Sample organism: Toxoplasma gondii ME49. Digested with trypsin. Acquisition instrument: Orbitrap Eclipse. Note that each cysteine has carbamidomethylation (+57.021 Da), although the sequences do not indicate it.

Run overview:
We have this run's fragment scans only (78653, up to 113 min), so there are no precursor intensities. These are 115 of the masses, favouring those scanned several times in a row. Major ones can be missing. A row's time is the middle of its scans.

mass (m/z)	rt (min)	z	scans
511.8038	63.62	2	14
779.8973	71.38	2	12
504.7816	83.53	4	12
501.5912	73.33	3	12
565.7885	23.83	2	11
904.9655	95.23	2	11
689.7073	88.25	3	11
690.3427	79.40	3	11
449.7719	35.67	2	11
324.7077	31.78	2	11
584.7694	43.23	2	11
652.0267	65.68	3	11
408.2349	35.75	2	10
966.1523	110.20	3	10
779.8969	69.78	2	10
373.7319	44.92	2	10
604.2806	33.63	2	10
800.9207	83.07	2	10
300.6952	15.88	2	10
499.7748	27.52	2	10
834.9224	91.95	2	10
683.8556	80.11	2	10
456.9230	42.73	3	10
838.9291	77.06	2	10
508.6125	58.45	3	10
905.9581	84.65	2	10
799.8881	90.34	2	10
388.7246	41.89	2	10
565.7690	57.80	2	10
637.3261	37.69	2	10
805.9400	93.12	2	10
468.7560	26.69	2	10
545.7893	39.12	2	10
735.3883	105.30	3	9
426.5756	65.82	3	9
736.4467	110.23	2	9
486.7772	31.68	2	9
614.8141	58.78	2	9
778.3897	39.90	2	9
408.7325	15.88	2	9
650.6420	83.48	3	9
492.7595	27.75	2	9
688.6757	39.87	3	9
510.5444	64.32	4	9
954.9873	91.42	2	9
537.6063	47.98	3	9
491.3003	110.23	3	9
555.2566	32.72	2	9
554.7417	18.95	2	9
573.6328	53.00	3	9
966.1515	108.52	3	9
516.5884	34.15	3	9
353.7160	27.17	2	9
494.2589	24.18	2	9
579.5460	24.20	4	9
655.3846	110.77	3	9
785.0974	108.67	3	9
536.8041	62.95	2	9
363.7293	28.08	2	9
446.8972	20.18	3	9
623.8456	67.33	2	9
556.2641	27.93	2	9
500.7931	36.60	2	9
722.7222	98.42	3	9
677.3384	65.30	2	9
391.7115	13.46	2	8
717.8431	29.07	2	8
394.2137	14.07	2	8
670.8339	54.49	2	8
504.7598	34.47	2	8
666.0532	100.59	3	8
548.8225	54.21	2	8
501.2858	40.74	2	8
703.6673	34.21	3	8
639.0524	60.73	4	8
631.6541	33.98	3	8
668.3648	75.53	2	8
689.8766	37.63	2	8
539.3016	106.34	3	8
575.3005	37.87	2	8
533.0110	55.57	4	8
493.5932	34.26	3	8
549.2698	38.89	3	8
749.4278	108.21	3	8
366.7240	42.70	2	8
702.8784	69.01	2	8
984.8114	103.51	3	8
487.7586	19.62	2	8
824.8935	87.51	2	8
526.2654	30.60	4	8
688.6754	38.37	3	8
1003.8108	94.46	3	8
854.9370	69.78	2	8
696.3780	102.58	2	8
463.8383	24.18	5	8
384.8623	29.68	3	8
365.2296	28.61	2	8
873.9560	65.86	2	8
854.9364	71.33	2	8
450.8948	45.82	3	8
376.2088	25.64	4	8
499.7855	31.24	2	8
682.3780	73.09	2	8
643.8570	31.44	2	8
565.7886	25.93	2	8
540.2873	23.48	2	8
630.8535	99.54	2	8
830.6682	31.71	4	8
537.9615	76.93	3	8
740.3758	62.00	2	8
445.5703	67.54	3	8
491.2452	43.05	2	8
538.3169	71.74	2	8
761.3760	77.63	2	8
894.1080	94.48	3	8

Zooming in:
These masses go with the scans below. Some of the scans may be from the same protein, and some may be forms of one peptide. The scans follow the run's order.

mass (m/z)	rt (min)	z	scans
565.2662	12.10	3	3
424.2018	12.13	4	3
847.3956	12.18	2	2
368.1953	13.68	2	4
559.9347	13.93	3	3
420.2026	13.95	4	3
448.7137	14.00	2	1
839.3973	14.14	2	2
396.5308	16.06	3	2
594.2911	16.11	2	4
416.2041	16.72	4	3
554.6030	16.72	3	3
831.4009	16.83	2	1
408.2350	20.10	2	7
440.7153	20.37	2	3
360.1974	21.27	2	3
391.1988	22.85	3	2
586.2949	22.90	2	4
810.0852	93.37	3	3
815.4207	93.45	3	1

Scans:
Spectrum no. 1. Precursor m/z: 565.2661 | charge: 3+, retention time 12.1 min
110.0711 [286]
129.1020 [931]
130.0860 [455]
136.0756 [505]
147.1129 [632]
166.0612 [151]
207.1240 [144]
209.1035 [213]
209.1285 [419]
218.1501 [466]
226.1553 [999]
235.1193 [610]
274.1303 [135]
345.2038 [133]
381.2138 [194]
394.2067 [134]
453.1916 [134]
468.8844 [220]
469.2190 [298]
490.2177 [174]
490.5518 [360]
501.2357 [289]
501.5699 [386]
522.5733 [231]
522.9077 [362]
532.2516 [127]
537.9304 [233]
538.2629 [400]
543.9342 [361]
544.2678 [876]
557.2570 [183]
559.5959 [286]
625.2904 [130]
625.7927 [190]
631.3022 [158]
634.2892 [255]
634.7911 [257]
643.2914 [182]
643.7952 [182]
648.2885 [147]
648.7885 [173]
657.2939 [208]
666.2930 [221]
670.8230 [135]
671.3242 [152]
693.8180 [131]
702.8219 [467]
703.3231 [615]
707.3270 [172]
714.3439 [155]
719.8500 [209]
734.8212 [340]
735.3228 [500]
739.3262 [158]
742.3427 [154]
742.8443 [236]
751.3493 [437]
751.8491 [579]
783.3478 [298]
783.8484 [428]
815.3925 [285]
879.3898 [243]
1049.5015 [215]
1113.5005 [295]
Peaks accounted for: 147.1129 = y1, 218.1501 = y2, 381.2138 = y3, 544.2678 = y4, 631.3022 = y5, 879.3898 = y7, 1113.5005 = y9, 557.2570 = y9²⁺, 666.2930 = y11²⁺, 734.8212 = y12²⁺, 490.2177 = y12³⁺, 783.3478 = y13²⁺, 226.1553 = b2, 815.3925 = b7, 532.2516 = b9²⁺, 657.2939 = b11²⁺, 129.1020 = y1-H2O, 130.0860 = y1-NH3, 714.3439 = y6-CH4SO, 1049.5015 = y9-CH4SO, 634.2892 = y11-CH4SO²⁺, 702.8219 = y12-CH4SO²⁺, 751.3493 = y13-CH4SO²⁺, 209.1285 = b2-NH3, 345.2038 = b3-H2O, 648.2885 = b11-H2O²⁺, 648.7885 = b11-NH3²⁺, 543.9342 = precursor-CH4SO³⁺, 559.5959 = precursor-NH3³⁺, 207.1240 = internal PH-CO, 209.1035 = internal HA, 235.1193 = internal PH, 453.1916 = internal PHAM[Oxidation], 110.0711 = H immonium, 136.0756 = Y immonium, 634.7911 = y11-CH4SO²⁺ isotope, 703.3231 = y12-CH4SO²⁺ isotope, 735.3228 = y12²⁺ isotope, 751.8491 = y13-CH4SO²⁺ isotope, 783.8484 = y13²⁺ isotope
ID: KPHAM[Oxidation]PHTM[Oxidation]SYYAK - 0.99
Source protein: Phosphate carrier, putative (TGME49_278990, A0A125YTR3)

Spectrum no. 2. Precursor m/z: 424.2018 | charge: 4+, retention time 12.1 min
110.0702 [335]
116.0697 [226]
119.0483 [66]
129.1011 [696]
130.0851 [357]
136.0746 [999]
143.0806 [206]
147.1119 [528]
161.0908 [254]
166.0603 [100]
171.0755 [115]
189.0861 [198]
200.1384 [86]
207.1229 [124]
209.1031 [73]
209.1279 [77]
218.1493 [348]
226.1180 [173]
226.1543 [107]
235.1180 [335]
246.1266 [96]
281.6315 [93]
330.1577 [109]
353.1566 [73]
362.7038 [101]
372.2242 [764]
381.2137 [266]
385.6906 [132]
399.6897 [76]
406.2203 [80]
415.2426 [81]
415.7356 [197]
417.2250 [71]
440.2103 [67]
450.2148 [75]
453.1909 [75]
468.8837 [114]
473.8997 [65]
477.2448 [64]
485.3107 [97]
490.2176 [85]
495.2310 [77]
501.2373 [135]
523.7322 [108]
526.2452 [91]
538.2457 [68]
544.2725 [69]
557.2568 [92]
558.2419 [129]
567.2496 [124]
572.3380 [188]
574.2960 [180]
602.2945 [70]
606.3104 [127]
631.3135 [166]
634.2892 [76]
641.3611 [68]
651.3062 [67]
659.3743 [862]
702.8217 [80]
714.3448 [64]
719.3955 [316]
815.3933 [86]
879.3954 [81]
Same neutral mass as scan 1, at another charge and at about the same time. The peaks in common include scan 1's y1, y2, y3, y4, y5, y7, y9²⁺ and y12³⁺.
Peaks accounted for: 147.1119 = y1, 218.1493 = y2, 381.2137 = y3, 544.2725 = y4, 631.3135 = y5, 879.3954 = y7, 557.2568 = y9²⁺, 490.2176 = y12³⁺, 226.1543 = b2, 815.3933 = b7, 129.1011 = y1-H2O, 130.0851 = y1-NH3, 200.1384 = y2-H2O, 714.3448 = y6-CH4SO, 209.1279 = b2-NH3, 417.2250 = b4-NH3, 399.6897 = b7-NH3²⁺, 450.2148 = b8-NH3²⁺, 523.7322 = b9-NH3²⁺, 567.2496 = b10-NH3²⁺, 453.1909 = internal PHAM[Oxidation], 110.0702 = H immonium, 136.0746 = Y immonium
ID: KPHAM[Oxidation]PHTM[Oxidation]SYYAK - 0.99
Source protein: Phosphate carrier, putative (TGME49_278990, A0A125YTR3)

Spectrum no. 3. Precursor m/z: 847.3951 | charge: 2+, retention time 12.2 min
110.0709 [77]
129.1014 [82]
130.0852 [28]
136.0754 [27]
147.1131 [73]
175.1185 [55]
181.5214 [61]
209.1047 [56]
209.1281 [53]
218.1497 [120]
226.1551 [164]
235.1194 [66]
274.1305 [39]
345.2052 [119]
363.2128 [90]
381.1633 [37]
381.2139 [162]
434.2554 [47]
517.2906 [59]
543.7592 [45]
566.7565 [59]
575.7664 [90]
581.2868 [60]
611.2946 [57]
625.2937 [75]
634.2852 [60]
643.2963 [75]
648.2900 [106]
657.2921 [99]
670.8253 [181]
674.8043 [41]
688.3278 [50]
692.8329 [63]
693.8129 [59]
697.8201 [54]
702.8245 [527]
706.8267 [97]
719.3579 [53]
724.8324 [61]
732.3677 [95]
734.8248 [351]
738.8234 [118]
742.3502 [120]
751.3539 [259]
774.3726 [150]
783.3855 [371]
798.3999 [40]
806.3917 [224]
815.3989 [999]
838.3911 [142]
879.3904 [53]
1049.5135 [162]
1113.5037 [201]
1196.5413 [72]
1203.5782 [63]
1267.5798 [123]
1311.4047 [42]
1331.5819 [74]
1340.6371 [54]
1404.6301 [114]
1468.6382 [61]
Same neutral mass as scan 1, at another charge and at about the same time. Shared peaks include scan 1's b7, b11²⁺, y1, y2, y3, y7, y9 and y12²⁺.
Peaks accounted for: 147.1131 = y1, 218.1497 = y2, 381.2139 = y3, 879.3904 = y7, 1113.5037 = y9, 1331.5819 = y11, 1468.6382 = y12, 734.8248 = y12²⁺, 226.1551 = b2, 363.2128 = b3, 434.2554 = b4, 581.2868 = b5, 815.3989 = b7, 575.7664 = b10²⁺, 657.2921 = b11²⁺, 738.8234 = b12²⁺, 129.1014 = y1-H2O, 130.0852 = y1-NH3, 1196.5413 = y10-CH4SO, 1267.5798 = y11-CH4SO, 1404.6301 = y12-CH4SO, 702.8245 = y12-CH4SO²⁺, 209.1281 = b2-NH3, 345.2052 = b3-H2O, 517.2906 = b5-CH4SO, 566.7565 = b10-H2O²⁺, 648.2900 = b11-H2O²⁺, 838.3911 = precursor-H2O²⁺, 209.1047 = internal HA, 235.1194 = internal PH, 110.0709 = H immonium, 136.0754 = Y immonium
ID: KPHAM[Oxidation]PHTM[Oxidation]SYYAK - 0.95
Source protein: Phosphate carrier, putative (TGME49_278990, A0A125YTR3)

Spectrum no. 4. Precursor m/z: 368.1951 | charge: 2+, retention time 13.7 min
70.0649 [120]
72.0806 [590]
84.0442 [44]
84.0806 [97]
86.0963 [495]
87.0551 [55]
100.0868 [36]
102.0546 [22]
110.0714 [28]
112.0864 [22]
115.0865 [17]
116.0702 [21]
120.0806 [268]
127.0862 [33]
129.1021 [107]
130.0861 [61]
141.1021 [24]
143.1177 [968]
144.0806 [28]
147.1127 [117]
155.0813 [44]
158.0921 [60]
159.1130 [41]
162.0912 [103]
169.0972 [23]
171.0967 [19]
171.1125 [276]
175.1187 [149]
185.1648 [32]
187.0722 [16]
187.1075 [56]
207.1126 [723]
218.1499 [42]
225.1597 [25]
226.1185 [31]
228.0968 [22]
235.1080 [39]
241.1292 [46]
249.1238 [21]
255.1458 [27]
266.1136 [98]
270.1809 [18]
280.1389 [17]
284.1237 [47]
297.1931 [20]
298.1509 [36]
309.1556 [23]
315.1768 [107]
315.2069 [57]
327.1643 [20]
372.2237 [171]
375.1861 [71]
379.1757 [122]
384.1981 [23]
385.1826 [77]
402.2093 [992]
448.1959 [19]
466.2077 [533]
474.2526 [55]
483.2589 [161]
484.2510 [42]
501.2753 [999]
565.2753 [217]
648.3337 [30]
Peaks accounted for: 175.1187 = y1, 379.1757 = y3, 466.2077 = y4, 565.2753 = y5, 171.1125 = b2, 270.1809 = b3, 158.0921 = y1-NH3, 315.1768 = y3-CH4SO, 402.2093 = y4-CH4SO, 448.1959 = y4-H2O, 501.2753 = y5-CH4SO, 143.1177 = a2, 72.0806 = V immonium, 86.0963 = L/I immonium, 112.0864 = R-NH3 immonium
ID: GLVSGM[Oxidation]R - 0.99
Source protein: Phosphate carrier, putative (TGME49_278990, A0A125YTR3)

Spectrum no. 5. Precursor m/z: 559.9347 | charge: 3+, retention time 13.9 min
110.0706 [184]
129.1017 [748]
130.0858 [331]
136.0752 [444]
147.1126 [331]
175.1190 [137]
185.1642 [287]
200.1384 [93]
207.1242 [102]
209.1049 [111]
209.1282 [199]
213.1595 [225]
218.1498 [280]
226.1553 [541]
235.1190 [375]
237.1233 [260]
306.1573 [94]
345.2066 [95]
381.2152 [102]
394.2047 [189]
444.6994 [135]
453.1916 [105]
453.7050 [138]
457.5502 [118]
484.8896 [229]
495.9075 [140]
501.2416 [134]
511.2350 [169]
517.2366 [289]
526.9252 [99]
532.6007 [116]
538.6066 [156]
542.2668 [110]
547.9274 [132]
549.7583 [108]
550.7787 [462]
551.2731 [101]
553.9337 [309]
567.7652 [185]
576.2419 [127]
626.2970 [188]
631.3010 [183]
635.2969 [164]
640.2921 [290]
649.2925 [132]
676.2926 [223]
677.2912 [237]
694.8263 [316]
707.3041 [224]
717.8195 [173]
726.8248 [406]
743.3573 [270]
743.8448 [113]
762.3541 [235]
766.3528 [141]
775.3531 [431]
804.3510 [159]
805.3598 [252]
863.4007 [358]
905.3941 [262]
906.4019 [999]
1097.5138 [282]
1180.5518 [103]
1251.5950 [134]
Against scan 3, this peptide measures about 15.99 Da lighter. Recurring here: that scan's b2, y1, y2 and y3. Shifted by that mass, divided by the ion's charge: scan 3's b10²⁺ to 567.7652, b11²⁺ to 649.2925, y7 to 863.4007, y9 to 1097.5138, y12²⁺ to 726.8248.
Peaks accounted for: 147.1126 = y1, 218.1498 = y2, 381.2152 = y3, 631.3010 = y5, 762.3541 = y6, 863.4007 = y7, 1097.5138 = y9, 726.8248 = y12²⁺, 484.8896 = y12³⁺, 775.3531 = y13²⁺, 517.2366 = y13³⁺, 226.1553 = b2, 567.7652 = b10²⁺, 649.2925 = b11²⁺, 766.3528 = b13²⁺, 129.1017 = y1-H2O, 130.0858 = y1-NH3, 200.1384 = y2-H2O, 1180.5518 = y10-CH4SO, 1251.5950 = y11-CH4SO, 694.8263 = y12-CH4SO²⁺, 717.8195 = y12-H2O²⁺, 743.3573 = y13-CH4SO²⁺, 209.1282 = b2-NH3, 345.2066 = b3-H2O, 640.2921 = b11-H2O²⁺, 538.6066 = precursor-CH4SO³⁺, 553.9337 = precursor-H2O³⁺, 306.1573 = internal PHA, 453.1916 = internal PHAM[Oxidation], 110.0706 = H immonium, 136.0752 = Y immonium
ID: KPHAM[Oxidation]PHTMSYYAK - 0.99
Source protein: Phosphate carrier, putative (TGME49_278990, A0A125YTR3)

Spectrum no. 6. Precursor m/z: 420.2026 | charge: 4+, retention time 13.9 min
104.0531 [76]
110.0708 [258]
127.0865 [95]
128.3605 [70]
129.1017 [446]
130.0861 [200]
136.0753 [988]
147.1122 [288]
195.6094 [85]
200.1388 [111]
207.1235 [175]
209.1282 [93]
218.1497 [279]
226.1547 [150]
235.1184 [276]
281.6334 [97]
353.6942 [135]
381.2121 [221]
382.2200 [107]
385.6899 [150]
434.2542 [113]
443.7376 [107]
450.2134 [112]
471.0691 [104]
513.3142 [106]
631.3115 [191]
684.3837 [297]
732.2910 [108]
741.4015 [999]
Peaks accounted for: 147.1122 = y1, 218.1497 = y2, 381.2121 = y3, 631.3115 = y5, 226.1547 = b2, 434.2542 = b4, 129.1017 = y1-H2O, 130.0861 = y1-NH3, 200.1388 = y2-H2O, 209.1282 = b2-NH3, 207.1235 = internal PH-CO, 235.1184 = internal PH, 104.0531 = M immonium, 110.0708 = H immonium, 136.0753 = Y immonium
ID: KPHAMPHTM[Oxidation]SYYAK - 0.45; or KPHAM[Oxidation]PHTMSYYAK - 0.40
Positional isomers that this scan does not fully resolve.
Source protein: Phosphate carrier, putative (TGME49_278990, A0A125YTR3)

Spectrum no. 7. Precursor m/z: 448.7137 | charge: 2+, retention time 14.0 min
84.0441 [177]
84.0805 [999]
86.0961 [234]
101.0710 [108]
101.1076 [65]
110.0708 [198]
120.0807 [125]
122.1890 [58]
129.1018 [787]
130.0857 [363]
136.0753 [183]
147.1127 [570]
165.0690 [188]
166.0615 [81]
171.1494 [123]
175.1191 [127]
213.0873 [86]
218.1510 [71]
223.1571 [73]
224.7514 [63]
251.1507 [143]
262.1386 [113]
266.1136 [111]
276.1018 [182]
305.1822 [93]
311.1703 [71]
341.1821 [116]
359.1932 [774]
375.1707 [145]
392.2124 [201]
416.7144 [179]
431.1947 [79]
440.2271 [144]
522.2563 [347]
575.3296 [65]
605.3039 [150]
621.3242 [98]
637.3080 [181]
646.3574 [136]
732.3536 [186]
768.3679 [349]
Peaks accounted for: 147.1127 = y1, 262.1386 = y2, 359.1932 = y3, 522.2563 = y4, 621.3242 = y5, 311.1703 = y5²⁺, 276.1018 = b2, 375.1707 = b3, 129.1018 = y1-H2O, 130.0857 = y1-NH3, 341.1821 = y3-H2O, 732.3536 = y6-NH3, 416.7144 = precursor-CH4SO²⁺, 84.0441 = Q-NH3 immonium, 84.0805 = K-NH3 immonium, 101.0710 = Q immonium, 101.1076 = K immonium, 136.0753 = Y immonium
ID: M[Oxidation]QVYPDK - 0.99
Source protein: Phosphate carrier, putative (TGME49_278990, A0A125YTR3)

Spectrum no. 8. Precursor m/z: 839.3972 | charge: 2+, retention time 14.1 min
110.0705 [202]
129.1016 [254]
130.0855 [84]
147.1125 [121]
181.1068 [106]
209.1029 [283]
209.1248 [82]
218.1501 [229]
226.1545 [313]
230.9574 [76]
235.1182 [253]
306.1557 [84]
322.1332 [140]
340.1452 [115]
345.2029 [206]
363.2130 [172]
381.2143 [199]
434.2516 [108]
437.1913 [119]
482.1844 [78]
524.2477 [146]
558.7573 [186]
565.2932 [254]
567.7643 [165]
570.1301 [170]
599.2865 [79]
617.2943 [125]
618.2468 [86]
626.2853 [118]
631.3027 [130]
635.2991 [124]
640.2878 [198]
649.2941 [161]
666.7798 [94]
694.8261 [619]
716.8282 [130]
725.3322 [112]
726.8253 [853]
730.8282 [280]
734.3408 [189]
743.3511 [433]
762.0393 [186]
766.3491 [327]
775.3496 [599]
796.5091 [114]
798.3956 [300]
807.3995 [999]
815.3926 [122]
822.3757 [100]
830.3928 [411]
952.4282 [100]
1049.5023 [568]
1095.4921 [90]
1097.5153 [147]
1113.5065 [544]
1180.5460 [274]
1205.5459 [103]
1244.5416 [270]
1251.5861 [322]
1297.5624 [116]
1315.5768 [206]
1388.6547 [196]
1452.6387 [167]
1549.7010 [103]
Same neutral mass as scan 5, at another charge and at about the same time. A modification may sit on another residue here, which would move the fragments between the two sites. Recurring here: scan 5's b11²⁺, b13²⁺, y1, y2, y3, y5, y12²⁺ and y13²⁺.
Peaks accounted for: 147.1125 = y1, 218.1501 = y2, 381.2143 = y3, 631.3027 = y5, 1113.5065 = y9, 1244.5416 = y10, 1315.5768 = y11, 1452.6387 = y12, 726.8253 = y12²⁺, 1549.7010 = y13, 775.3496 = y13²⁺, 226.1545 = b2, 363.2130 = b3, 434.2516 = b4, 565.2932 = b5, 524.2477 = b9²⁺, 567.7643 = b10²⁺, 649.2941 = b11²⁺, 730.8282 = b12²⁺, 766.3491 = b13²⁺, 129.1016 = y1-H2O, 130.0855 = y1-NH3, 815.3926 = y7-CH4SO, 1049.5023 = y9-CH4SO, 1095.4921 = y9-H2O, 1180.5460 = y10-CH4SO, 1251.5861 = y11-CH4SO, 694.8261 = y12-CH4SO²⁺, 743.3511 = y13-CH4SO²⁺, 209.1248 = b2-NH3, 345.2029 = b3-H2O, 558.7573 = b10-H2O²⁺, 640.2878 = b11-H2O²⁺, 807.3995 = precursor-CH4SO²⁺, 830.3928 = precursor-H2O²⁺, 181.1068 = internal HA-CO, 209.1029 = internal HA, 235.1182 = internal PH, 306.1557 = internal PHA, 340.1452 = internal HAM, 110.0705 = H immonium
ID: KPHAMPHTM[Oxidation]SYYAK - 0.99
Source protein: Phosphate carrier, putative (TGME49_278990, A0A125YTR3)

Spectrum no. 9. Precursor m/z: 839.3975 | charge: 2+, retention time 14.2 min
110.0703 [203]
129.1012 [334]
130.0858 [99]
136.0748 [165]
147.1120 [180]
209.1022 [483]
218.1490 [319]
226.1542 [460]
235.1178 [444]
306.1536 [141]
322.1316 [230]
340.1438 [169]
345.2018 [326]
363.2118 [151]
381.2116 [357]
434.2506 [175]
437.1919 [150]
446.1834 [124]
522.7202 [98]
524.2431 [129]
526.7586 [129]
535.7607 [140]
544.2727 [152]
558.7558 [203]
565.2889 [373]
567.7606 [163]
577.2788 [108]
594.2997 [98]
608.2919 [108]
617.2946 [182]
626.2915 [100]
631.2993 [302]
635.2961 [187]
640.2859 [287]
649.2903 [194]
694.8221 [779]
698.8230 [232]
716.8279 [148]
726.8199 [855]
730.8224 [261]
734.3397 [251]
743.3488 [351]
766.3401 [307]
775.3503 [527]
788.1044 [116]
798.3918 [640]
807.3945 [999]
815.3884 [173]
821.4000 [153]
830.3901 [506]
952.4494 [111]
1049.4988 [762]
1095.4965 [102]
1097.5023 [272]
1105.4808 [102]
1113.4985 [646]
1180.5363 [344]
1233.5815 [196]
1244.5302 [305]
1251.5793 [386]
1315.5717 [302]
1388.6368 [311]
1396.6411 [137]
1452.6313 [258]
Same precursor as scan 8 and at about the same time. The peaks in common include that scan's y3, y5, y9, y10, y11, y12, y12²⁺ and y13²⁺.
Peaks accounted for: 147.1120 = y1, 218.1490 = y2, 381.2116 = y3, 544.2727 = y4, 631.2993 = y5, 1113.4985 = y9, 1244.5302 = y10, 1315.5717 = y11, 1452.6313 = y12, 726.8199 = y12²⁺, 775.3503 = y13²⁺, 226.1542 = b2, 363.2118 = b3, 434.2506 = b4, 565.2889 = b5, 524.2431 = b9²⁺, 567.7606 = b10²⁺, 649.2903 = b11²⁺, 730.8224 = b12²⁺, 766.3401 = b13²⁺, 129.1012 = y1-H2O, 130.0858 = y1-NH3, 815.3884 = y7-CH4SO, 952.4494 = y8-CH4SO, 1049.4988 = y9-CH4SO, 1095.4965 = y9-H2O, 1180.5363 = y10-CH4SO, 1251.5793 = y11-CH4SO, 1388.6368 = y12-CH4SO, 694.8221 = y12-CH4SO²⁺, 743.3488 = y13-CH4SO²⁺, 345.2018 = b3-H2O, 558.7558 = b10-H2O²⁺, 1233.5815 = b11-CH4SO, 640.2859 = b11-H2O²⁺, 1396.6411 = b12-CH4SO, 807.3945 = precursor-CH4SO²⁺, 830.3901 = precursor-H2O²⁺, 209.1022 = internal HA, 235.1178 = internal PH, 306.1536 = internal PHA, 340.1438 = internal HAM, 437.1919 = internal PHAM, 110.0703 = H immonium, 136.0748 = Y immonium
ID: KPHAMPHTM[Oxidation]SYYAK - 0.98
Source protein: Phosphate carrier, putative (TGME49_278990, A0A125YTR3)

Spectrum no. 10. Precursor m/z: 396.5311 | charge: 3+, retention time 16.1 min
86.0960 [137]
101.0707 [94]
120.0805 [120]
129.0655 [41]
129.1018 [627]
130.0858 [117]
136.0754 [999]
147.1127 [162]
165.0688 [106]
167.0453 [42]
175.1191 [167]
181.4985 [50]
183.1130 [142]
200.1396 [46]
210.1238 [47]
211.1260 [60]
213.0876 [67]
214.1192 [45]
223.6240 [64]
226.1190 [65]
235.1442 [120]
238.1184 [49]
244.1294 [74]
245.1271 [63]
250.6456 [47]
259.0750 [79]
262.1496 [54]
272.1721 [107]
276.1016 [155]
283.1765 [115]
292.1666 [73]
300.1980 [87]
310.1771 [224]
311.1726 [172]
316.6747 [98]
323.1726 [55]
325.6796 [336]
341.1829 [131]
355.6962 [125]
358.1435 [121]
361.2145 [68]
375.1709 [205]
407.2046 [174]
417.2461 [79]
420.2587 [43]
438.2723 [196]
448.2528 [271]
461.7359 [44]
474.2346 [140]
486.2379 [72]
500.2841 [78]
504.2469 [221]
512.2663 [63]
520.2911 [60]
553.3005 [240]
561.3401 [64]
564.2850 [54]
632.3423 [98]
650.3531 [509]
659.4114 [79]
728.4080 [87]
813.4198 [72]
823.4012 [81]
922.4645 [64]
Against scan 7, this peptide measures about 291.16 Da heavier. Shared peaks include that scan's b2, b3 and y1. Shifted by that mass: scan 7's y2 to 553.3005 (y4 here), y3 to 650.3531 (y5 here), y4 to 813.4198 (y6 here).
Peaks accounted for: 147.1127 = y1, 310.1771 = y2, 438.2723 = y3, 553.3005 = y4, 650.3531 = y5, 325.6796 = y5²⁺, 813.4198 = y6, 276.1016 = b2, 375.1709 = b3, 129.1018 = y1-H2O, 130.0858 = y1-NH3, 292.1666 = y2-H2O, 420.2587 = y3-H2O, 211.1260 = y3-NH3²⁺, 632.3423 = y5-H2O, 316.6747 = y5-H2O²⁺, 512.2663 = y8-NH3²⁺, 259.0750 = b2-NH3, 311.1726 = b3-CH4SO, 358.1435 = b3-NH3, 474.2346 = b4-CH4SO, 213.0876 = internal PD, 244.1294 = internal DK, 341.1829 = internal PDK, 504.2469 = internal YPDK, 101.0707 = Q immonium, 136.0754 = Y immonium
ID: M[Oxidation]QVYPDKYK - 0.99
Source protein: Phosphate carrier, putative (TGME49_278990, A0A125YTR3)

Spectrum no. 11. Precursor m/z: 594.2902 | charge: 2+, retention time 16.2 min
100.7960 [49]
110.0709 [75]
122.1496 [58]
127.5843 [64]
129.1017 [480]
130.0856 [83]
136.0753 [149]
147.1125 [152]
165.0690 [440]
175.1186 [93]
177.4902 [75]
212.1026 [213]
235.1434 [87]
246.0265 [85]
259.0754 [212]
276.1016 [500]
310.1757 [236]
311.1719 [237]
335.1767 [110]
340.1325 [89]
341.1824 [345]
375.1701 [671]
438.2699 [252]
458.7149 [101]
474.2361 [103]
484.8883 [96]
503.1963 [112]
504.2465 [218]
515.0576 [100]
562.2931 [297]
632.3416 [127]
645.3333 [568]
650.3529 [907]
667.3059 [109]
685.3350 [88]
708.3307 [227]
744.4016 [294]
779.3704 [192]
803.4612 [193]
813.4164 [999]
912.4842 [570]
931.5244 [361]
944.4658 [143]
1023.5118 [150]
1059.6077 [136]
Same neutral mass as scan 10, at another charge and at about the same time. Shared peaks include scan 10's b2, b3, y1, y2, y3, y5 and y6.
Peaks accounted for: 147.1125 = y1, 310.1757 = y2, 438.2699 = y3, 650.3529 = y5, 813.4164 = y6, 912.4842 = y7, 276.1016 = b2, 375.1701 = b3, 129.1017 = y1-H2O, 130.0856 = y1-NH3, 632.3416 = y5-H2O, 1023.5118 = y8-NH3, 212.1026 = b2-CH4SO, 259.0754 = b2-NH3, 311.1719 = b3-CH4SO, 474.2361 = b4-CH4SO, 562.2931 = precursor-CH4SO²⁺, 341.1824 = internal PDK, 504.2465 = internal YPDK, 136.0753 = Y immonium
ID: M[Oxidation]QVYPDKYK - 0.99
Source protein: Phosphate carrier, putative (TGME49_278990, A0A125YTR3)

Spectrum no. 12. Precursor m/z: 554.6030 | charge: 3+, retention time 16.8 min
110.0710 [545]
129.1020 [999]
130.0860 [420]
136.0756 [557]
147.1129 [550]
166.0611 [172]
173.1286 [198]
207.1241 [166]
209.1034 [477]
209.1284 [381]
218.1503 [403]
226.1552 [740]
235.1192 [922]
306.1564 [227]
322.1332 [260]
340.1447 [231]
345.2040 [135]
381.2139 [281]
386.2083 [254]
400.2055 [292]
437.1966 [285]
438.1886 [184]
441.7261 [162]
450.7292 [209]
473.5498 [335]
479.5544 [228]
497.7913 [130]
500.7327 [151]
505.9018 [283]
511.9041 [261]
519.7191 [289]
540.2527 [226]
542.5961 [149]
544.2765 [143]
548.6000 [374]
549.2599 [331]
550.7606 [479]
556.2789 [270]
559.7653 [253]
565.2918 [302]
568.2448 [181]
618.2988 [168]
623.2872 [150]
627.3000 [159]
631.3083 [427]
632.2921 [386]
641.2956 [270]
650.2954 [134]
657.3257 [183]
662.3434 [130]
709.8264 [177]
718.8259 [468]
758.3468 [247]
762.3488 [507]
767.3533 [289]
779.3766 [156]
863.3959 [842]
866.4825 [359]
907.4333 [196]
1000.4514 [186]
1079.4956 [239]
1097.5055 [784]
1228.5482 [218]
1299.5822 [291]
Against scan 8, the neutral mass is about 15.99 Da lighter. The peaks in common include that scan's b2, b5, y1, y2, y3 and y5. Shifted by that mass, divided by the ion's charge: scan 8's b10²⁺ to 559.7653, b11²⁺ to 641.2956, b13²⁺ to 758.3468, y9 to 1097.5055, y10 to 1228.5482.
Peaks accounted for: 147.1129 = y1, 218.1503 = y2, 381.2139 = y3, 544.2765 = y4, 631.3083 = y5, 762.3488 = y6, 863.3959 = y7, 1000.4514 = y8, 500.7327 = y8²⁺, 1097.5055 = y9, 549.2599 = y9²⁺, 1228.5482 = y10, 1299.5822 = y11, 650.2954 = y11²⁺, 718.8259 = y12²⁺, 479.5544 = y12³⁺, 767.3533 = y13²⁺, 511.9041 = y13³⁺, 226.1552 = b2, 565.2918 = b5, 662.3434 = b6, 400.2055 = b7²⁺, 450.7292 = b8²⁺, 559.7653 = b10²⁺, 641.2956 = b11²⁺, 758.3468 = b13²⁺, 129.1020 = y1-H2O, 130.0860 = y1-NH3, 1079.4956 = y9-H2O, 540.2527 = y9-H2O²⁺, 709.8264 = y12-H2O²⁺, 209.1284 = b2-NH3, 345.2040 = b3-H2O, 441.7261 = b8-H2O²⁺, 550.7606 = b10-H2O²⁺, 632.2921 = b11-H2O²⁺, 548.6000 = precursor-H2O³⁺, 207.1241 = internal PH-CO, 209.1034 = internal HA, 235.1192 = internal PH, 306.1564 = internal PHA, 340.1447 = internal HAM, 437.1966 = internal PHAM, 110.0710 = H immonium, 136.0756 = Y immonium
ID: KPHAMPHTMSYYAK - 0.99
Source protein: Phosphate carrier, putative (TGME49_278990, A0A125YTR3)

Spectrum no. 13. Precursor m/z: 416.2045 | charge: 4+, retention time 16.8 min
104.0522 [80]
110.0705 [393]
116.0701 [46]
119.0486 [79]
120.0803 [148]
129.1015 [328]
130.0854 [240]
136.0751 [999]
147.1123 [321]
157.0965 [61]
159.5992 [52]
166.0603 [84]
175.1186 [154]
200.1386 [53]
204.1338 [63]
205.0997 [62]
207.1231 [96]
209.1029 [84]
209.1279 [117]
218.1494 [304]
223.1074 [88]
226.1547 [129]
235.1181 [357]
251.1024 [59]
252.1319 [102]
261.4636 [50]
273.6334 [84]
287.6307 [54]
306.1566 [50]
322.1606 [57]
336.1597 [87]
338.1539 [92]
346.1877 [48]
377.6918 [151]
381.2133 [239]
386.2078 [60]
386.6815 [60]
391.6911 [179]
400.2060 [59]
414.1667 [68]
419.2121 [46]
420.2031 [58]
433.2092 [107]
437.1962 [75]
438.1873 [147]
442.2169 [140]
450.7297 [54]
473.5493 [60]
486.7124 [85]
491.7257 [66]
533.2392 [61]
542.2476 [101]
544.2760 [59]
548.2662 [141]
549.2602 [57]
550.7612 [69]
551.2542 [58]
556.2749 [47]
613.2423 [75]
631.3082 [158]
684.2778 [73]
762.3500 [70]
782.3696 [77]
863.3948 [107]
The same neutral mass as scan 12, at another charge and at about the same time. Shared peaks include scan 12's y1, y2, y3, y4, y5, y6, y7 and y9²⁺.
Peaks accounted for: 147.1123 = y1, 218.1494 = y2, 381.2133 = y3, 544.2760 = y4, 631.3082 = y5, 762.3500 = y6, 863.3948 = y7, 549.2602 = y9²⁺, 226.1547 = b2, 400.2060 = b7²⁺, 450.7297 = b8²⁺, 129.1015 = y1-H2O, 130.0854 = y1-NH3, 200.1386 = y2-H2O, 491.7257 = y8-H2O²⁺, 209.1279 = b2-NH3, 346.1877 = b3-NH3, 548.2662 = b5-NH3, 782.3696 = b7-NH3, 391.6911 = b7-NH3²⁺, 442.2169 = b8-NH3²⁺, 550.7612 = b10-H2O²⁺, 551.2542 = b10-NH3²⁺, 207.1231 = internal PH-CO, 209.1029 = internal HA, 223.1074 = internal SY-CO, 235.1181 = internal PH, 251.1024 = internal SY, 306.1566 = internal PHA, 414.1667 = internal SYY, 437.1962 = internal PHAM, 104.0522 = M immonium, 110.0705 = H immonium, 136.0751 = Y immonium
ID: KPHAMPHTMSYYAK - 0.99
Source protein: Phosphate carrier, putative (TGME49_278990, A0A125YTR3)

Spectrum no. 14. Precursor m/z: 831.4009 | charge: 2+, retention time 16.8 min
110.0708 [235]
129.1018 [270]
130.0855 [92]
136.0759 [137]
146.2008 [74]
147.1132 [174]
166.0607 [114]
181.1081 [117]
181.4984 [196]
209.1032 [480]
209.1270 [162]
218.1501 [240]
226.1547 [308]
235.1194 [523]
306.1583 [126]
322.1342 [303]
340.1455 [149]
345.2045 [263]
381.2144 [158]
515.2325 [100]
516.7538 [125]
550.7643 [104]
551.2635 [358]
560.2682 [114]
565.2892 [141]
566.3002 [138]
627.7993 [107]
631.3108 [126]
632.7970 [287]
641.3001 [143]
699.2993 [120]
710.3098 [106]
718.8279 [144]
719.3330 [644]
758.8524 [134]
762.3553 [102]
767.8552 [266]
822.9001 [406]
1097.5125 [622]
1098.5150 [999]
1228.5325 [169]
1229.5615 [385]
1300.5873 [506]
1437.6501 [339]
Same neutral mass as scan 12, in a different charge state and at about the same time. The peaks in common include that scan's b11²⁺, y1, y2, y3, y5, y6, y9 and y12²⁺.
Peaks accounted for: 147.1132 = y1, 218.1501 = y2, 381.2144 = y3, 631.3108 = y5, 762.3553 = y6, 1097.5125 = y9, 718.8279 = y12²⁺, 226.1547 = b2, 565.2892 = b5, 641.3001 = b11²⁺, 129.1018 = y1-H2O, 130.0855 = y1-NH3, 710.3098 = y12-NH3²⁺, 209.1270 = b2-NH3, 345.2045 = b3-H2O, 550.7643 = b10-H2O²⁺, 306.1583 = internal PHA, 340.1455 = internal HAM, 110.0708 = H immonium, 136.0759 = Y immonium
ID: KPHAMPHTMSYYAK - 0.99
Source protein: Phosphate carrier, putative (TGME49_278990, A0A125YTR3)

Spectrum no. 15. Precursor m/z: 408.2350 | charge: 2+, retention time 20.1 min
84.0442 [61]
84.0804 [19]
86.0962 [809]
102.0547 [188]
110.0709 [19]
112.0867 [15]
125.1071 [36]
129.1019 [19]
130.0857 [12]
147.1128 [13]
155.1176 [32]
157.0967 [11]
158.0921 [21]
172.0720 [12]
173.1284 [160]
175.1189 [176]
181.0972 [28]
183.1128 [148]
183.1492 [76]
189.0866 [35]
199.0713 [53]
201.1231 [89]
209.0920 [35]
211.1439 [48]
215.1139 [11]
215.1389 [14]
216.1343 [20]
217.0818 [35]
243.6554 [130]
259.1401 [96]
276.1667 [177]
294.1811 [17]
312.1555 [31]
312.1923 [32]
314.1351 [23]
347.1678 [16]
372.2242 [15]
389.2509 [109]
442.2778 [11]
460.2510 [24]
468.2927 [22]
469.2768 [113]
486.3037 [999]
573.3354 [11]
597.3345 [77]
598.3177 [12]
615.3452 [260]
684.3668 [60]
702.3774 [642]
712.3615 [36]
Peaks accounted for: 175.1189 = y1, 276.1667 = y2, 389.2509 = y3, 486.3037 = y4, 243.6554 = y4²⁺, 615.3452 = y5, 702.3774 = y6, 201.1231 = b2, 158.0921 = y1-NH3, 259.1401 = y2-NH3, 372.2242 = y3-NH3, 468.2927 = y4-H2O, 469.2768 = y4-NH3, 597.3345 = y5-H2O, 598.3177 = y5-NH3, 684.3668 = y6-H2O, 183.1128 = b2-H2O, 312.1555 = b3-H2O, 173.1284 = a2, 183.1492 = internal PI-CO, 189.0866 = internal SE-CO, 199.0713 = internal SE-H2O, 211.1439 = internal PI, 215.1389 = internal IT, 217.0818 = internal SE, 294.1811 = internal PIT-H2O, 312.1923 = internal PIT, 314.1351 = internal SEP, 84.0442 = E-H2O immonium, 86.0962 = L/I immonium, 102.0547 = E immonium, 112.0867 = R-NH3 immonium
ID: LSEPITR - 0.99
Source protein: Phosphate carrier, putative (TGME49_278990, A0A125YTR3)

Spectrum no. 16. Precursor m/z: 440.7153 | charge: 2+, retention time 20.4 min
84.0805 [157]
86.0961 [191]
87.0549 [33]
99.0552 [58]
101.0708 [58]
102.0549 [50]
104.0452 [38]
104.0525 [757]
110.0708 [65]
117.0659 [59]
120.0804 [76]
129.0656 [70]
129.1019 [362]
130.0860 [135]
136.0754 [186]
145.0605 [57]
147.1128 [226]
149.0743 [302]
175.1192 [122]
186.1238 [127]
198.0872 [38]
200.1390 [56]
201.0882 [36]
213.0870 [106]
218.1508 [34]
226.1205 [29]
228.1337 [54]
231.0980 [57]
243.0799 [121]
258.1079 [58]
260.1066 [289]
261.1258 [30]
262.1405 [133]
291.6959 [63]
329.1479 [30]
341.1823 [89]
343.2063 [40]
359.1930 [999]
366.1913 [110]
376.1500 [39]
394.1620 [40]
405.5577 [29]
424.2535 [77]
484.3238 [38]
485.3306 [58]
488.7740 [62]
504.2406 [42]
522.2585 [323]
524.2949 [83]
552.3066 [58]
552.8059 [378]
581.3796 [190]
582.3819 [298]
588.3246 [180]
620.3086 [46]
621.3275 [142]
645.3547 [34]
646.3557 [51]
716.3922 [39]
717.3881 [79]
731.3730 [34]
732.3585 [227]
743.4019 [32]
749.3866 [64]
Relative to scan 7, the neutral mass is about 16.00 Da lighter. The peaks in common include that scan's y1, y2, y3, y4 and y5. Moved by the same mass: scan 7's b2 to 260.1066.
Peaks accounted for: 147.1128 = y1, 262.1405 = y2, 359.1930 = y3, 522.2585 = y4, 621.3275 = y5, 749.3866 = y6, 260.1066 = b2, 129.1019 = y1-H2O, 130.0860 = y1-NH3, 341.1823 = y3-H2O, 504.2406 = y4-H2O, 731.3730 = y6-H2O, 732.3585 = y6-NH3, 366.1913 = y6-H2O²⁺, 243.0799 = b2-NH3, 200.1390 = internal QV-CO, 213.0870 = internal PD, 228.1337 = internal QV, 261.1258 = internal YP, 376.1500 = internal YPD, 84.0805 = K-NH3 immonium, 101.0708 = Q immonium, 104.0525 = M immonium, 136.0754 = Y immonium
ID: MQVYPDK - 0.99
Source protein: Phosphate carrier, putative (TGME49_278990, A0A125YTR3)

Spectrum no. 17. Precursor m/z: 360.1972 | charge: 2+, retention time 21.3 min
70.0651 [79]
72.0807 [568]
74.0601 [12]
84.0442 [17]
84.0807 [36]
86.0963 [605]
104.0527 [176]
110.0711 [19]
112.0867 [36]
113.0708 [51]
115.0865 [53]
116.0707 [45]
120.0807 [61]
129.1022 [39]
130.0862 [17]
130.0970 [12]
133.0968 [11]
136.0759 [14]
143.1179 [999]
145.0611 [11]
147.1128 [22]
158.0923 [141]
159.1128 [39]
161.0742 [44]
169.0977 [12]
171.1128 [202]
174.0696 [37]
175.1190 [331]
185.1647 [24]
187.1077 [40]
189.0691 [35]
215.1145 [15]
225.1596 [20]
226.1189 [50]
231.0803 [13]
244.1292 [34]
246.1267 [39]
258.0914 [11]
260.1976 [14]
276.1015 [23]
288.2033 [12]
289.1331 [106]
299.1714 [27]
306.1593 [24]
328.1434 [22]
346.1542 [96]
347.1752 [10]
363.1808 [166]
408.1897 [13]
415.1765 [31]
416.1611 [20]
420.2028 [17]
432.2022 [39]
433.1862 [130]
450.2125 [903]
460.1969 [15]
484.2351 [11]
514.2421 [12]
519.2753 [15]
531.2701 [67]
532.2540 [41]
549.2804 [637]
Compared with scan 4, the neutral mass is about 16.00 Da lighter. The peaks in common include that scan's b2 and y1. Moved by the same mass: scan 4's y3 to 363.1808, y4 to 450.2125, y5 to 549.2804.
Peaks accounted for: 175.1190 = y1, 306.1593 = y2, 363.1808 = y3, 450.2125 = y4, 549.2804 = y5, 171.1128 = b2, 158.0923 = y1-NH3, 289.1331 = y2-NH3, 346.1542 = y3-NH3, 432.2022 = y4-H2O, 433.1862 = y4-NH3, 531.2701 = y5-H2O, 532.2540 = y5-NH3, 143.1179 = a2, 145.0611 = internal SG, 159.1128 = internal VS-CO, 161.0742 = internal GM-CO, 169.0977 = internal VS-H2O, 187.1077 = internal VS, 189.0691 = internal GM, 226.1189 = internal VSG-H2O, 244.1292 = internal VSG, 258.0914 = internal SGM-H2O, 276.1015 = internal SGM, 72.0807 = V immonium, 86.0963 = L/I immonium, 104.0527 = M immonium, 112.0867 = R-NH3 immonium
ID: GLVSGMR - 0.99
Source protein: Phosphate carrier, putative (TGME49_278990, A0A125YTR3)

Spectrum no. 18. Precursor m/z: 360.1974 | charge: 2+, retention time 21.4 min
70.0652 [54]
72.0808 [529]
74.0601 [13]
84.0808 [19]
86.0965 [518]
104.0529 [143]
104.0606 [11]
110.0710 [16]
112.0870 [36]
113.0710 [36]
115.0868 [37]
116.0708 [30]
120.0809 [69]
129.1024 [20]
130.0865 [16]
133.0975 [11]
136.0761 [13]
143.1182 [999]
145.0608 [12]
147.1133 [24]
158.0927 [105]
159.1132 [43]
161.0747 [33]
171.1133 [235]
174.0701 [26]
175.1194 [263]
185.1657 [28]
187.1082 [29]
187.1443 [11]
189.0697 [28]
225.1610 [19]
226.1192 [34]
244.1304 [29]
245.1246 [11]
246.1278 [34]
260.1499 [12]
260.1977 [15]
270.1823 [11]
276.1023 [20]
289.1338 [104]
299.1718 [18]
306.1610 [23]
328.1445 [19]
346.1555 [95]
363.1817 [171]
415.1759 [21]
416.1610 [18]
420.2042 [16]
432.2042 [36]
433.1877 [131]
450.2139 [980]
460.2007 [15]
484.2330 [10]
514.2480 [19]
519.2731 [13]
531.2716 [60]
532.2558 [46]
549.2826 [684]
Same precursor as scan 17 and at about the same time. The peaks in common include scan 17's b2, y1, y2, y3, y4 and y5.
Peaks accounted for: 175.1194 = y1, 306.1610 = y2, 363.1817 = y3, 450.2139 = y4, 549.2826 = y5, 171.1133 = b2, 270.1823 = b3, 158.0927 = y1-NH3, 289.1338 = y2-NH3, 346.1555 = y3-NH3, 432.2042 = y4-H2O, 433.1877 = y4-NH3, 531.2716 = y5-H2O, 532.2558 = y5-NH3, 143.1182 = a2, 145.0608 = internal SG, 159.1132 = internal VS-CO, 161.0747 = internal GM-CO, 187.1082 = internal VS, 189.0697 = internal GM, 226.1192 = internal VSG-H2O, 244.1304 = internal VSG, 276.1023 = internal SGM, 72.0808 = V immonium, 86.0965 = L/I immonium, 104.0529 = M immonium, 112.0870 = R-NH3 immonium
ID: GLVSGMR - 0.99
Source protein: Phosphate carrier, putative (TGME49_278990, A0A125YTR3)

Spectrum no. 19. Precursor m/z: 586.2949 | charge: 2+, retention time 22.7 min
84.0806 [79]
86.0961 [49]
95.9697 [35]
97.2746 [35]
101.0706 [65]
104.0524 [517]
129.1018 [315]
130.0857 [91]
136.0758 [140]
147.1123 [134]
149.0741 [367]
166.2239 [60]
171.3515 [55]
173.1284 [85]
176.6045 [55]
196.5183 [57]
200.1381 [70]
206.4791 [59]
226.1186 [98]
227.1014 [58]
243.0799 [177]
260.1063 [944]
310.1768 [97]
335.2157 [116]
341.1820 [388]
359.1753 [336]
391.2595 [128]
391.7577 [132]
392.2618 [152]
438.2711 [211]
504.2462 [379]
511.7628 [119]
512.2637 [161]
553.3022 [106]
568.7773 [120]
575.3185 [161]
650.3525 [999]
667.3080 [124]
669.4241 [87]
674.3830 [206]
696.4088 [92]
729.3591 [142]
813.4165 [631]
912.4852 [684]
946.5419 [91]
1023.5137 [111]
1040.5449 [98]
Compared with scan 11, the neutral mass is about 15.99 Da lighter. Recurring here: scan 11's y1, y2, y3, y5, y6 and y7. Moved by the same mass: scan 11's b2 to 260.1063, b3 to 359.1753.
Peaks accounted for: 147.1123 = y1, 310.1768 = y2, 438.2711 = y3, 553.3022 = y4, 650.3525 = y5, 813.4165 = y6, 912.4852 = y7, 1040.5449 = y8, 260.1063 = b2, 359.1753 = b3, 129.1018 = y1-H2O, 130.0857 = y1-NH3, 1023.5137 = y8-NH3, 512.2637 = y8-NH3²⁺, 243.0799 = b2-NH3, 341.1820 = internal PDK, 504.2462 = internal YPDK, 84.0806 = K-NH3 immonium, 101.0706 = Q immonium, 104.0524 = M immonium, 136.0758 = Y immonium
ID: MQVYPDKYK - 0.99
Source protein: Phosphate carrier, putative (TGME49_278990, A0A125YTR3)

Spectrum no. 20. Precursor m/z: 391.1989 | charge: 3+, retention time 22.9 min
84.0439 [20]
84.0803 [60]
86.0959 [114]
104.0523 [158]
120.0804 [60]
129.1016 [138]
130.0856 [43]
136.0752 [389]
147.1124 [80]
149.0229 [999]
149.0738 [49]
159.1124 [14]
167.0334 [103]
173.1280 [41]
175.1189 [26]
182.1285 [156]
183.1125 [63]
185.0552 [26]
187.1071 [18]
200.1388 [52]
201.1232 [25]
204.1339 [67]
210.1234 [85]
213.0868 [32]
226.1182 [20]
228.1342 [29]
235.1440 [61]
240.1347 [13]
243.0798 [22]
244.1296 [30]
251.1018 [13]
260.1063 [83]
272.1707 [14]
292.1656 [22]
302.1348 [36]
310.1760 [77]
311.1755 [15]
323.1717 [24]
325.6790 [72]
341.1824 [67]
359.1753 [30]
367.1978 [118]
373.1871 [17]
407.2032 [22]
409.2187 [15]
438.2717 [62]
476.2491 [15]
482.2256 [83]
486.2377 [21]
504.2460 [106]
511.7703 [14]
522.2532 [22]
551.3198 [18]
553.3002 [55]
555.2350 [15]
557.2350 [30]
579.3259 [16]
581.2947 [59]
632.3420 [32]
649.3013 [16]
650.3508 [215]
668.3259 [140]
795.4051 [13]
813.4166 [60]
Same neutral mass as scan 19, in a different charge state and at about the same time. Shared peaks include scan 19's b2, b3, y1, y2, y3, y4, y5 and y6.
Peaks accounted for: 147.1124 = y1, 310.1760 = y2, 438.2717 = y3, 553.3002 = y4, 650.3508 = y5, 325.6790 = y5²⁺, 813.4166 = y6, 260.1063 = b2, 359.1753 = b3, 129.1016 = y1-H2O, 130.0856 = y1-NH3, 292.1656 = y2-H2O, 632.3420 = y5-H2O, 795.4051 = y6-H2O, 511.7703 = y8-H2O²⁺, 243.0798 = b2-NH3, 341.1824 = internal PDK, 504.2460 = internal YPDK, 84.0439 = Q-NH3 immonium, 84.0803 = K-NH3 immonium, 104.0523 = M immonium, 136.0752 = Y immonium
ID: MQVYPDKYK - 0.99
Source protein: Phosphate carrier, putative (TGME49_278990, A0A125YTR3)

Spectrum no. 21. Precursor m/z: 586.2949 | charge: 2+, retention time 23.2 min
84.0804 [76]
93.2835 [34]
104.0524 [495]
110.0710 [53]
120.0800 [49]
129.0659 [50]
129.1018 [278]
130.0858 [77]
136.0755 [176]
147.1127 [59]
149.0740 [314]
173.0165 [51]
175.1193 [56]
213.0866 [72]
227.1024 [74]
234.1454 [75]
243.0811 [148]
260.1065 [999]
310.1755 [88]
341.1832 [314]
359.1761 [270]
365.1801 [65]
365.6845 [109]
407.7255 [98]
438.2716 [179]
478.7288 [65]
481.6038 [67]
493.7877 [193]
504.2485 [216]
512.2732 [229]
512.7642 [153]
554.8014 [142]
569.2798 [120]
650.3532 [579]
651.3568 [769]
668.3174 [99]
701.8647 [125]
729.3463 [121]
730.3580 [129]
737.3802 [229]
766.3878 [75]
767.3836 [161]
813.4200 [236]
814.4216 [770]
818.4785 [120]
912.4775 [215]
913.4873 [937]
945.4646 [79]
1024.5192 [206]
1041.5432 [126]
Same precursor as scan 19. The peaks in common include scan 19's b2, b3, y1, y2, y3, y5, y6 and y7.
Peaks accounted for: 147.1127 = y1, 310.1755 = y2, 438.2716 = y3, 650.3532 = y5, 813.4200 = y6, 912.4775 = y7, 260.1065 = b2, 359.1761 = b3, 129.1018 = y1-H2O, 130.0858 = y1-NH3, 243.0811 = b2-NH3, 341.1832 = internal PDK, 504.2485 = internal YPDK, 84.0804 = K-NH3 immonium, 104.0524 = M immonium, 136.0755 = Y immonium
ID: MQVYPDKYK - 0.99
Source protein: Phosphate carrier, putative (TGME49_278990, A0A125YTR3)

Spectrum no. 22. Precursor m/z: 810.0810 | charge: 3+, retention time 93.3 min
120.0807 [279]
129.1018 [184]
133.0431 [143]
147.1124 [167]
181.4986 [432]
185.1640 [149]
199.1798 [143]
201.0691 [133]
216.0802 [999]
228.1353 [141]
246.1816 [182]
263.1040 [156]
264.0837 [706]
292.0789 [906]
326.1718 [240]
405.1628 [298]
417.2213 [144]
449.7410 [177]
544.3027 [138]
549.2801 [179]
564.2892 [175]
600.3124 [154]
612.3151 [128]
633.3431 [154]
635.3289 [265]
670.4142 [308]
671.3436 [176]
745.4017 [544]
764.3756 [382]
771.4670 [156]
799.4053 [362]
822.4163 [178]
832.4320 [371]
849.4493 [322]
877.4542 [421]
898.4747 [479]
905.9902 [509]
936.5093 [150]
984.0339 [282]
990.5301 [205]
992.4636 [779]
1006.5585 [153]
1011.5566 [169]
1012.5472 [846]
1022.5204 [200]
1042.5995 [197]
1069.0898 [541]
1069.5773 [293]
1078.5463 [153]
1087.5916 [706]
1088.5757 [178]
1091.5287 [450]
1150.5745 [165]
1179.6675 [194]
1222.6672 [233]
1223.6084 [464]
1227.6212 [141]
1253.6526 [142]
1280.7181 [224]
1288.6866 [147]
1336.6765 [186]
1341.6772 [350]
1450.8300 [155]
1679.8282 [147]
Peaks accounted for: 147.1124 = y1, 246.1816 = y2, 670.4142 = y6, 771.4670 = y7, 1179.6675 = y11, 1280.7181 = y12, 1450.8300 = y14, 849.4493 = y16²⁺, 905.9902 = y17²⁺, 984.0339 = y19²⁺, 1012.5472 = y20²⁺, 1069.0898 = y21²⁺, 292.0789 = b2, 405.1628 = b3, 129.1018 = y1-H2O, 133.0431 = a1, 264.0837 = a2, 228.1353 = internal LGG, 326.1718 = internal PLD
ID: CMLGGVLSCGLTHTAVTPLDVVK - 0.90
Source protein: Phosphate carrier, putative (TGME49_278990, A0A125YTR3)

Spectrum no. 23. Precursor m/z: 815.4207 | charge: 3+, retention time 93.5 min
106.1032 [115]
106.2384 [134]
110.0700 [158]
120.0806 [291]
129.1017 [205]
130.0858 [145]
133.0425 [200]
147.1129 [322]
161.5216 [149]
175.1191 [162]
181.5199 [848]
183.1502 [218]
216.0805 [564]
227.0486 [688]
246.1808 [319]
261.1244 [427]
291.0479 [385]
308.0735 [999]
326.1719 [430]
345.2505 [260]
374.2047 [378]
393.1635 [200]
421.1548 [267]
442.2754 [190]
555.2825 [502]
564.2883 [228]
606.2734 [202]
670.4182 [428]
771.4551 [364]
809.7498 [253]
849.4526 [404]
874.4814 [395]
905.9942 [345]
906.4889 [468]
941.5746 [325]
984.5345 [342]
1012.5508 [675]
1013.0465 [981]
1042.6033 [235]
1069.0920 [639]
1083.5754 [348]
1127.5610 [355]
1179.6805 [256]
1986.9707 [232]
Relative to scan 22, the neutral mass is about 16.02 Da heavier. Shared peaks include that scan's y2, y6, y7, y11, y16²⁺, y17²⁺, y20²⁺ and y21²⁺.
Peaks accounted for: 147.1129 = y1, 246.1808 = y2, 345.2505 = y3, 670.4182 = y6, 771.4551 = y7, 941.5746 = y9, 1042.6033 = y10, 1179.6805 = y11, 849.4526 = y16²⁺, 905.9942 = y17²⁺, 1012.5508 = y20²⁺, 1069.0920 = y21²⁺, 308.0735 = b2, 421.1548 = b3, 129.1017 = y1-H2O, 130.0858 = y1-NH3, 133.0425 = a1, 393.1635 = a3, 809.7498 = precursor-NH3³⁺, 326.1719 = internal PLD, 110.0700 = H immonium, 906.4889 = y17²⁺ isotope, 1013.0465 = y20²⁺ isotope
ID: CM[Oxidation]LGGVLSCGLTHTAVTPLDVVK - 0.99
Source protein: Phosphate carrier, putative (TGME49_278990, A0A125YTR3)

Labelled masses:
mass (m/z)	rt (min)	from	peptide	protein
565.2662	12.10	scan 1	KPHAM[Oxidation]PHTM[Oxidation]SYYAK	Phosphate carrier, putative (A0A125YTR3)
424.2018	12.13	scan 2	KPHAM[Oxidation]PHTM[Oxidation]SYYAK	Phosphate carrier, putative (A0A125YTR3)
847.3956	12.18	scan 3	KPHAM[Oxidation]PHTM[Oxidation]SYYAK	Phosphate carrier, putative (A0A125YTR3)
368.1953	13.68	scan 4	GLVSGM[Oxidation]R	Phosphate carrier, putative (A0A125YTR3)
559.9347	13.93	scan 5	KPHAM[Oxidation]PHTMSYYAK	Phosphate carrier, putative (A0A125YTR3)
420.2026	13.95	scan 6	KPHAMPHTM[Oxidation]SYYAK (site uncertain)	Phosphate carrier, putative (A0A125YTR3)
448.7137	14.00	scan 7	M[Oxidation]QVYPDK	Phosphate carrier, putative (A0A125YTR3)
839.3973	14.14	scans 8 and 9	KPHAMPHTM[Oxidation]SYYAK	Phosphate carrier, putative (A0A125YTR3)
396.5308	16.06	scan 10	M[Oxidation]QVYPDKYK	Phosphate carrier, putative (A0A125YTR3)
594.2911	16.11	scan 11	M[Oxidation]QVYPDKYK	Phosphate carrier, putative (A0A125YTR3)
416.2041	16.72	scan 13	KPHAMPHTMSYYAK	Phosphate carrier, putative (A0A125YTR3)
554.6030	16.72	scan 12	KPHAMPHTMSYYAK	Phosphate carrier, putative (A0A125YTR3)
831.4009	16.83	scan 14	KPHAMPHTMSYYAK	Phosphate carrier, putative (A0A125YTR3)
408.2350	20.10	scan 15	LSEPITR	Phosphate carrier, putative (A0A125YTR3)
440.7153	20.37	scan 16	MQVYPDK	Phosphate carrier, putative (A0A125YTR3)
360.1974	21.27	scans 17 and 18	GLVSGMR	Phosphate carrier, putative (A0A125YTR3)
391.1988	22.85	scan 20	MQVYPDKYK	Phosphate carrier, putative (A0A125YTR3)
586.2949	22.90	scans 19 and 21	MQVYPDKYK	Phosphate carrier, putative (A0A125YTR3)
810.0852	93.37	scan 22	CMLGGVLSCGLTHTAVTPLDVVK	Phosphate carrier, putative (A0A125YTR3)
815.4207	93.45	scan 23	CM[Oxidation]LGGVLSCGLTHTAVTPLDVVK	Phosphate carrier, putative (A0A125YTR3)

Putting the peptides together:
- Scans 1, 2, 3, 4, 5, 6, 7, 8, 9, 10, 11, 12, 13, 14, 15, 16, 17, 18, 19, 20, 21, 22 and 23: 6 peptides of Phosphate carrier, putative (TGME49_278990, A0A125YTR3). These scans cover residues 168-211 and 214-229 of its 479 residues.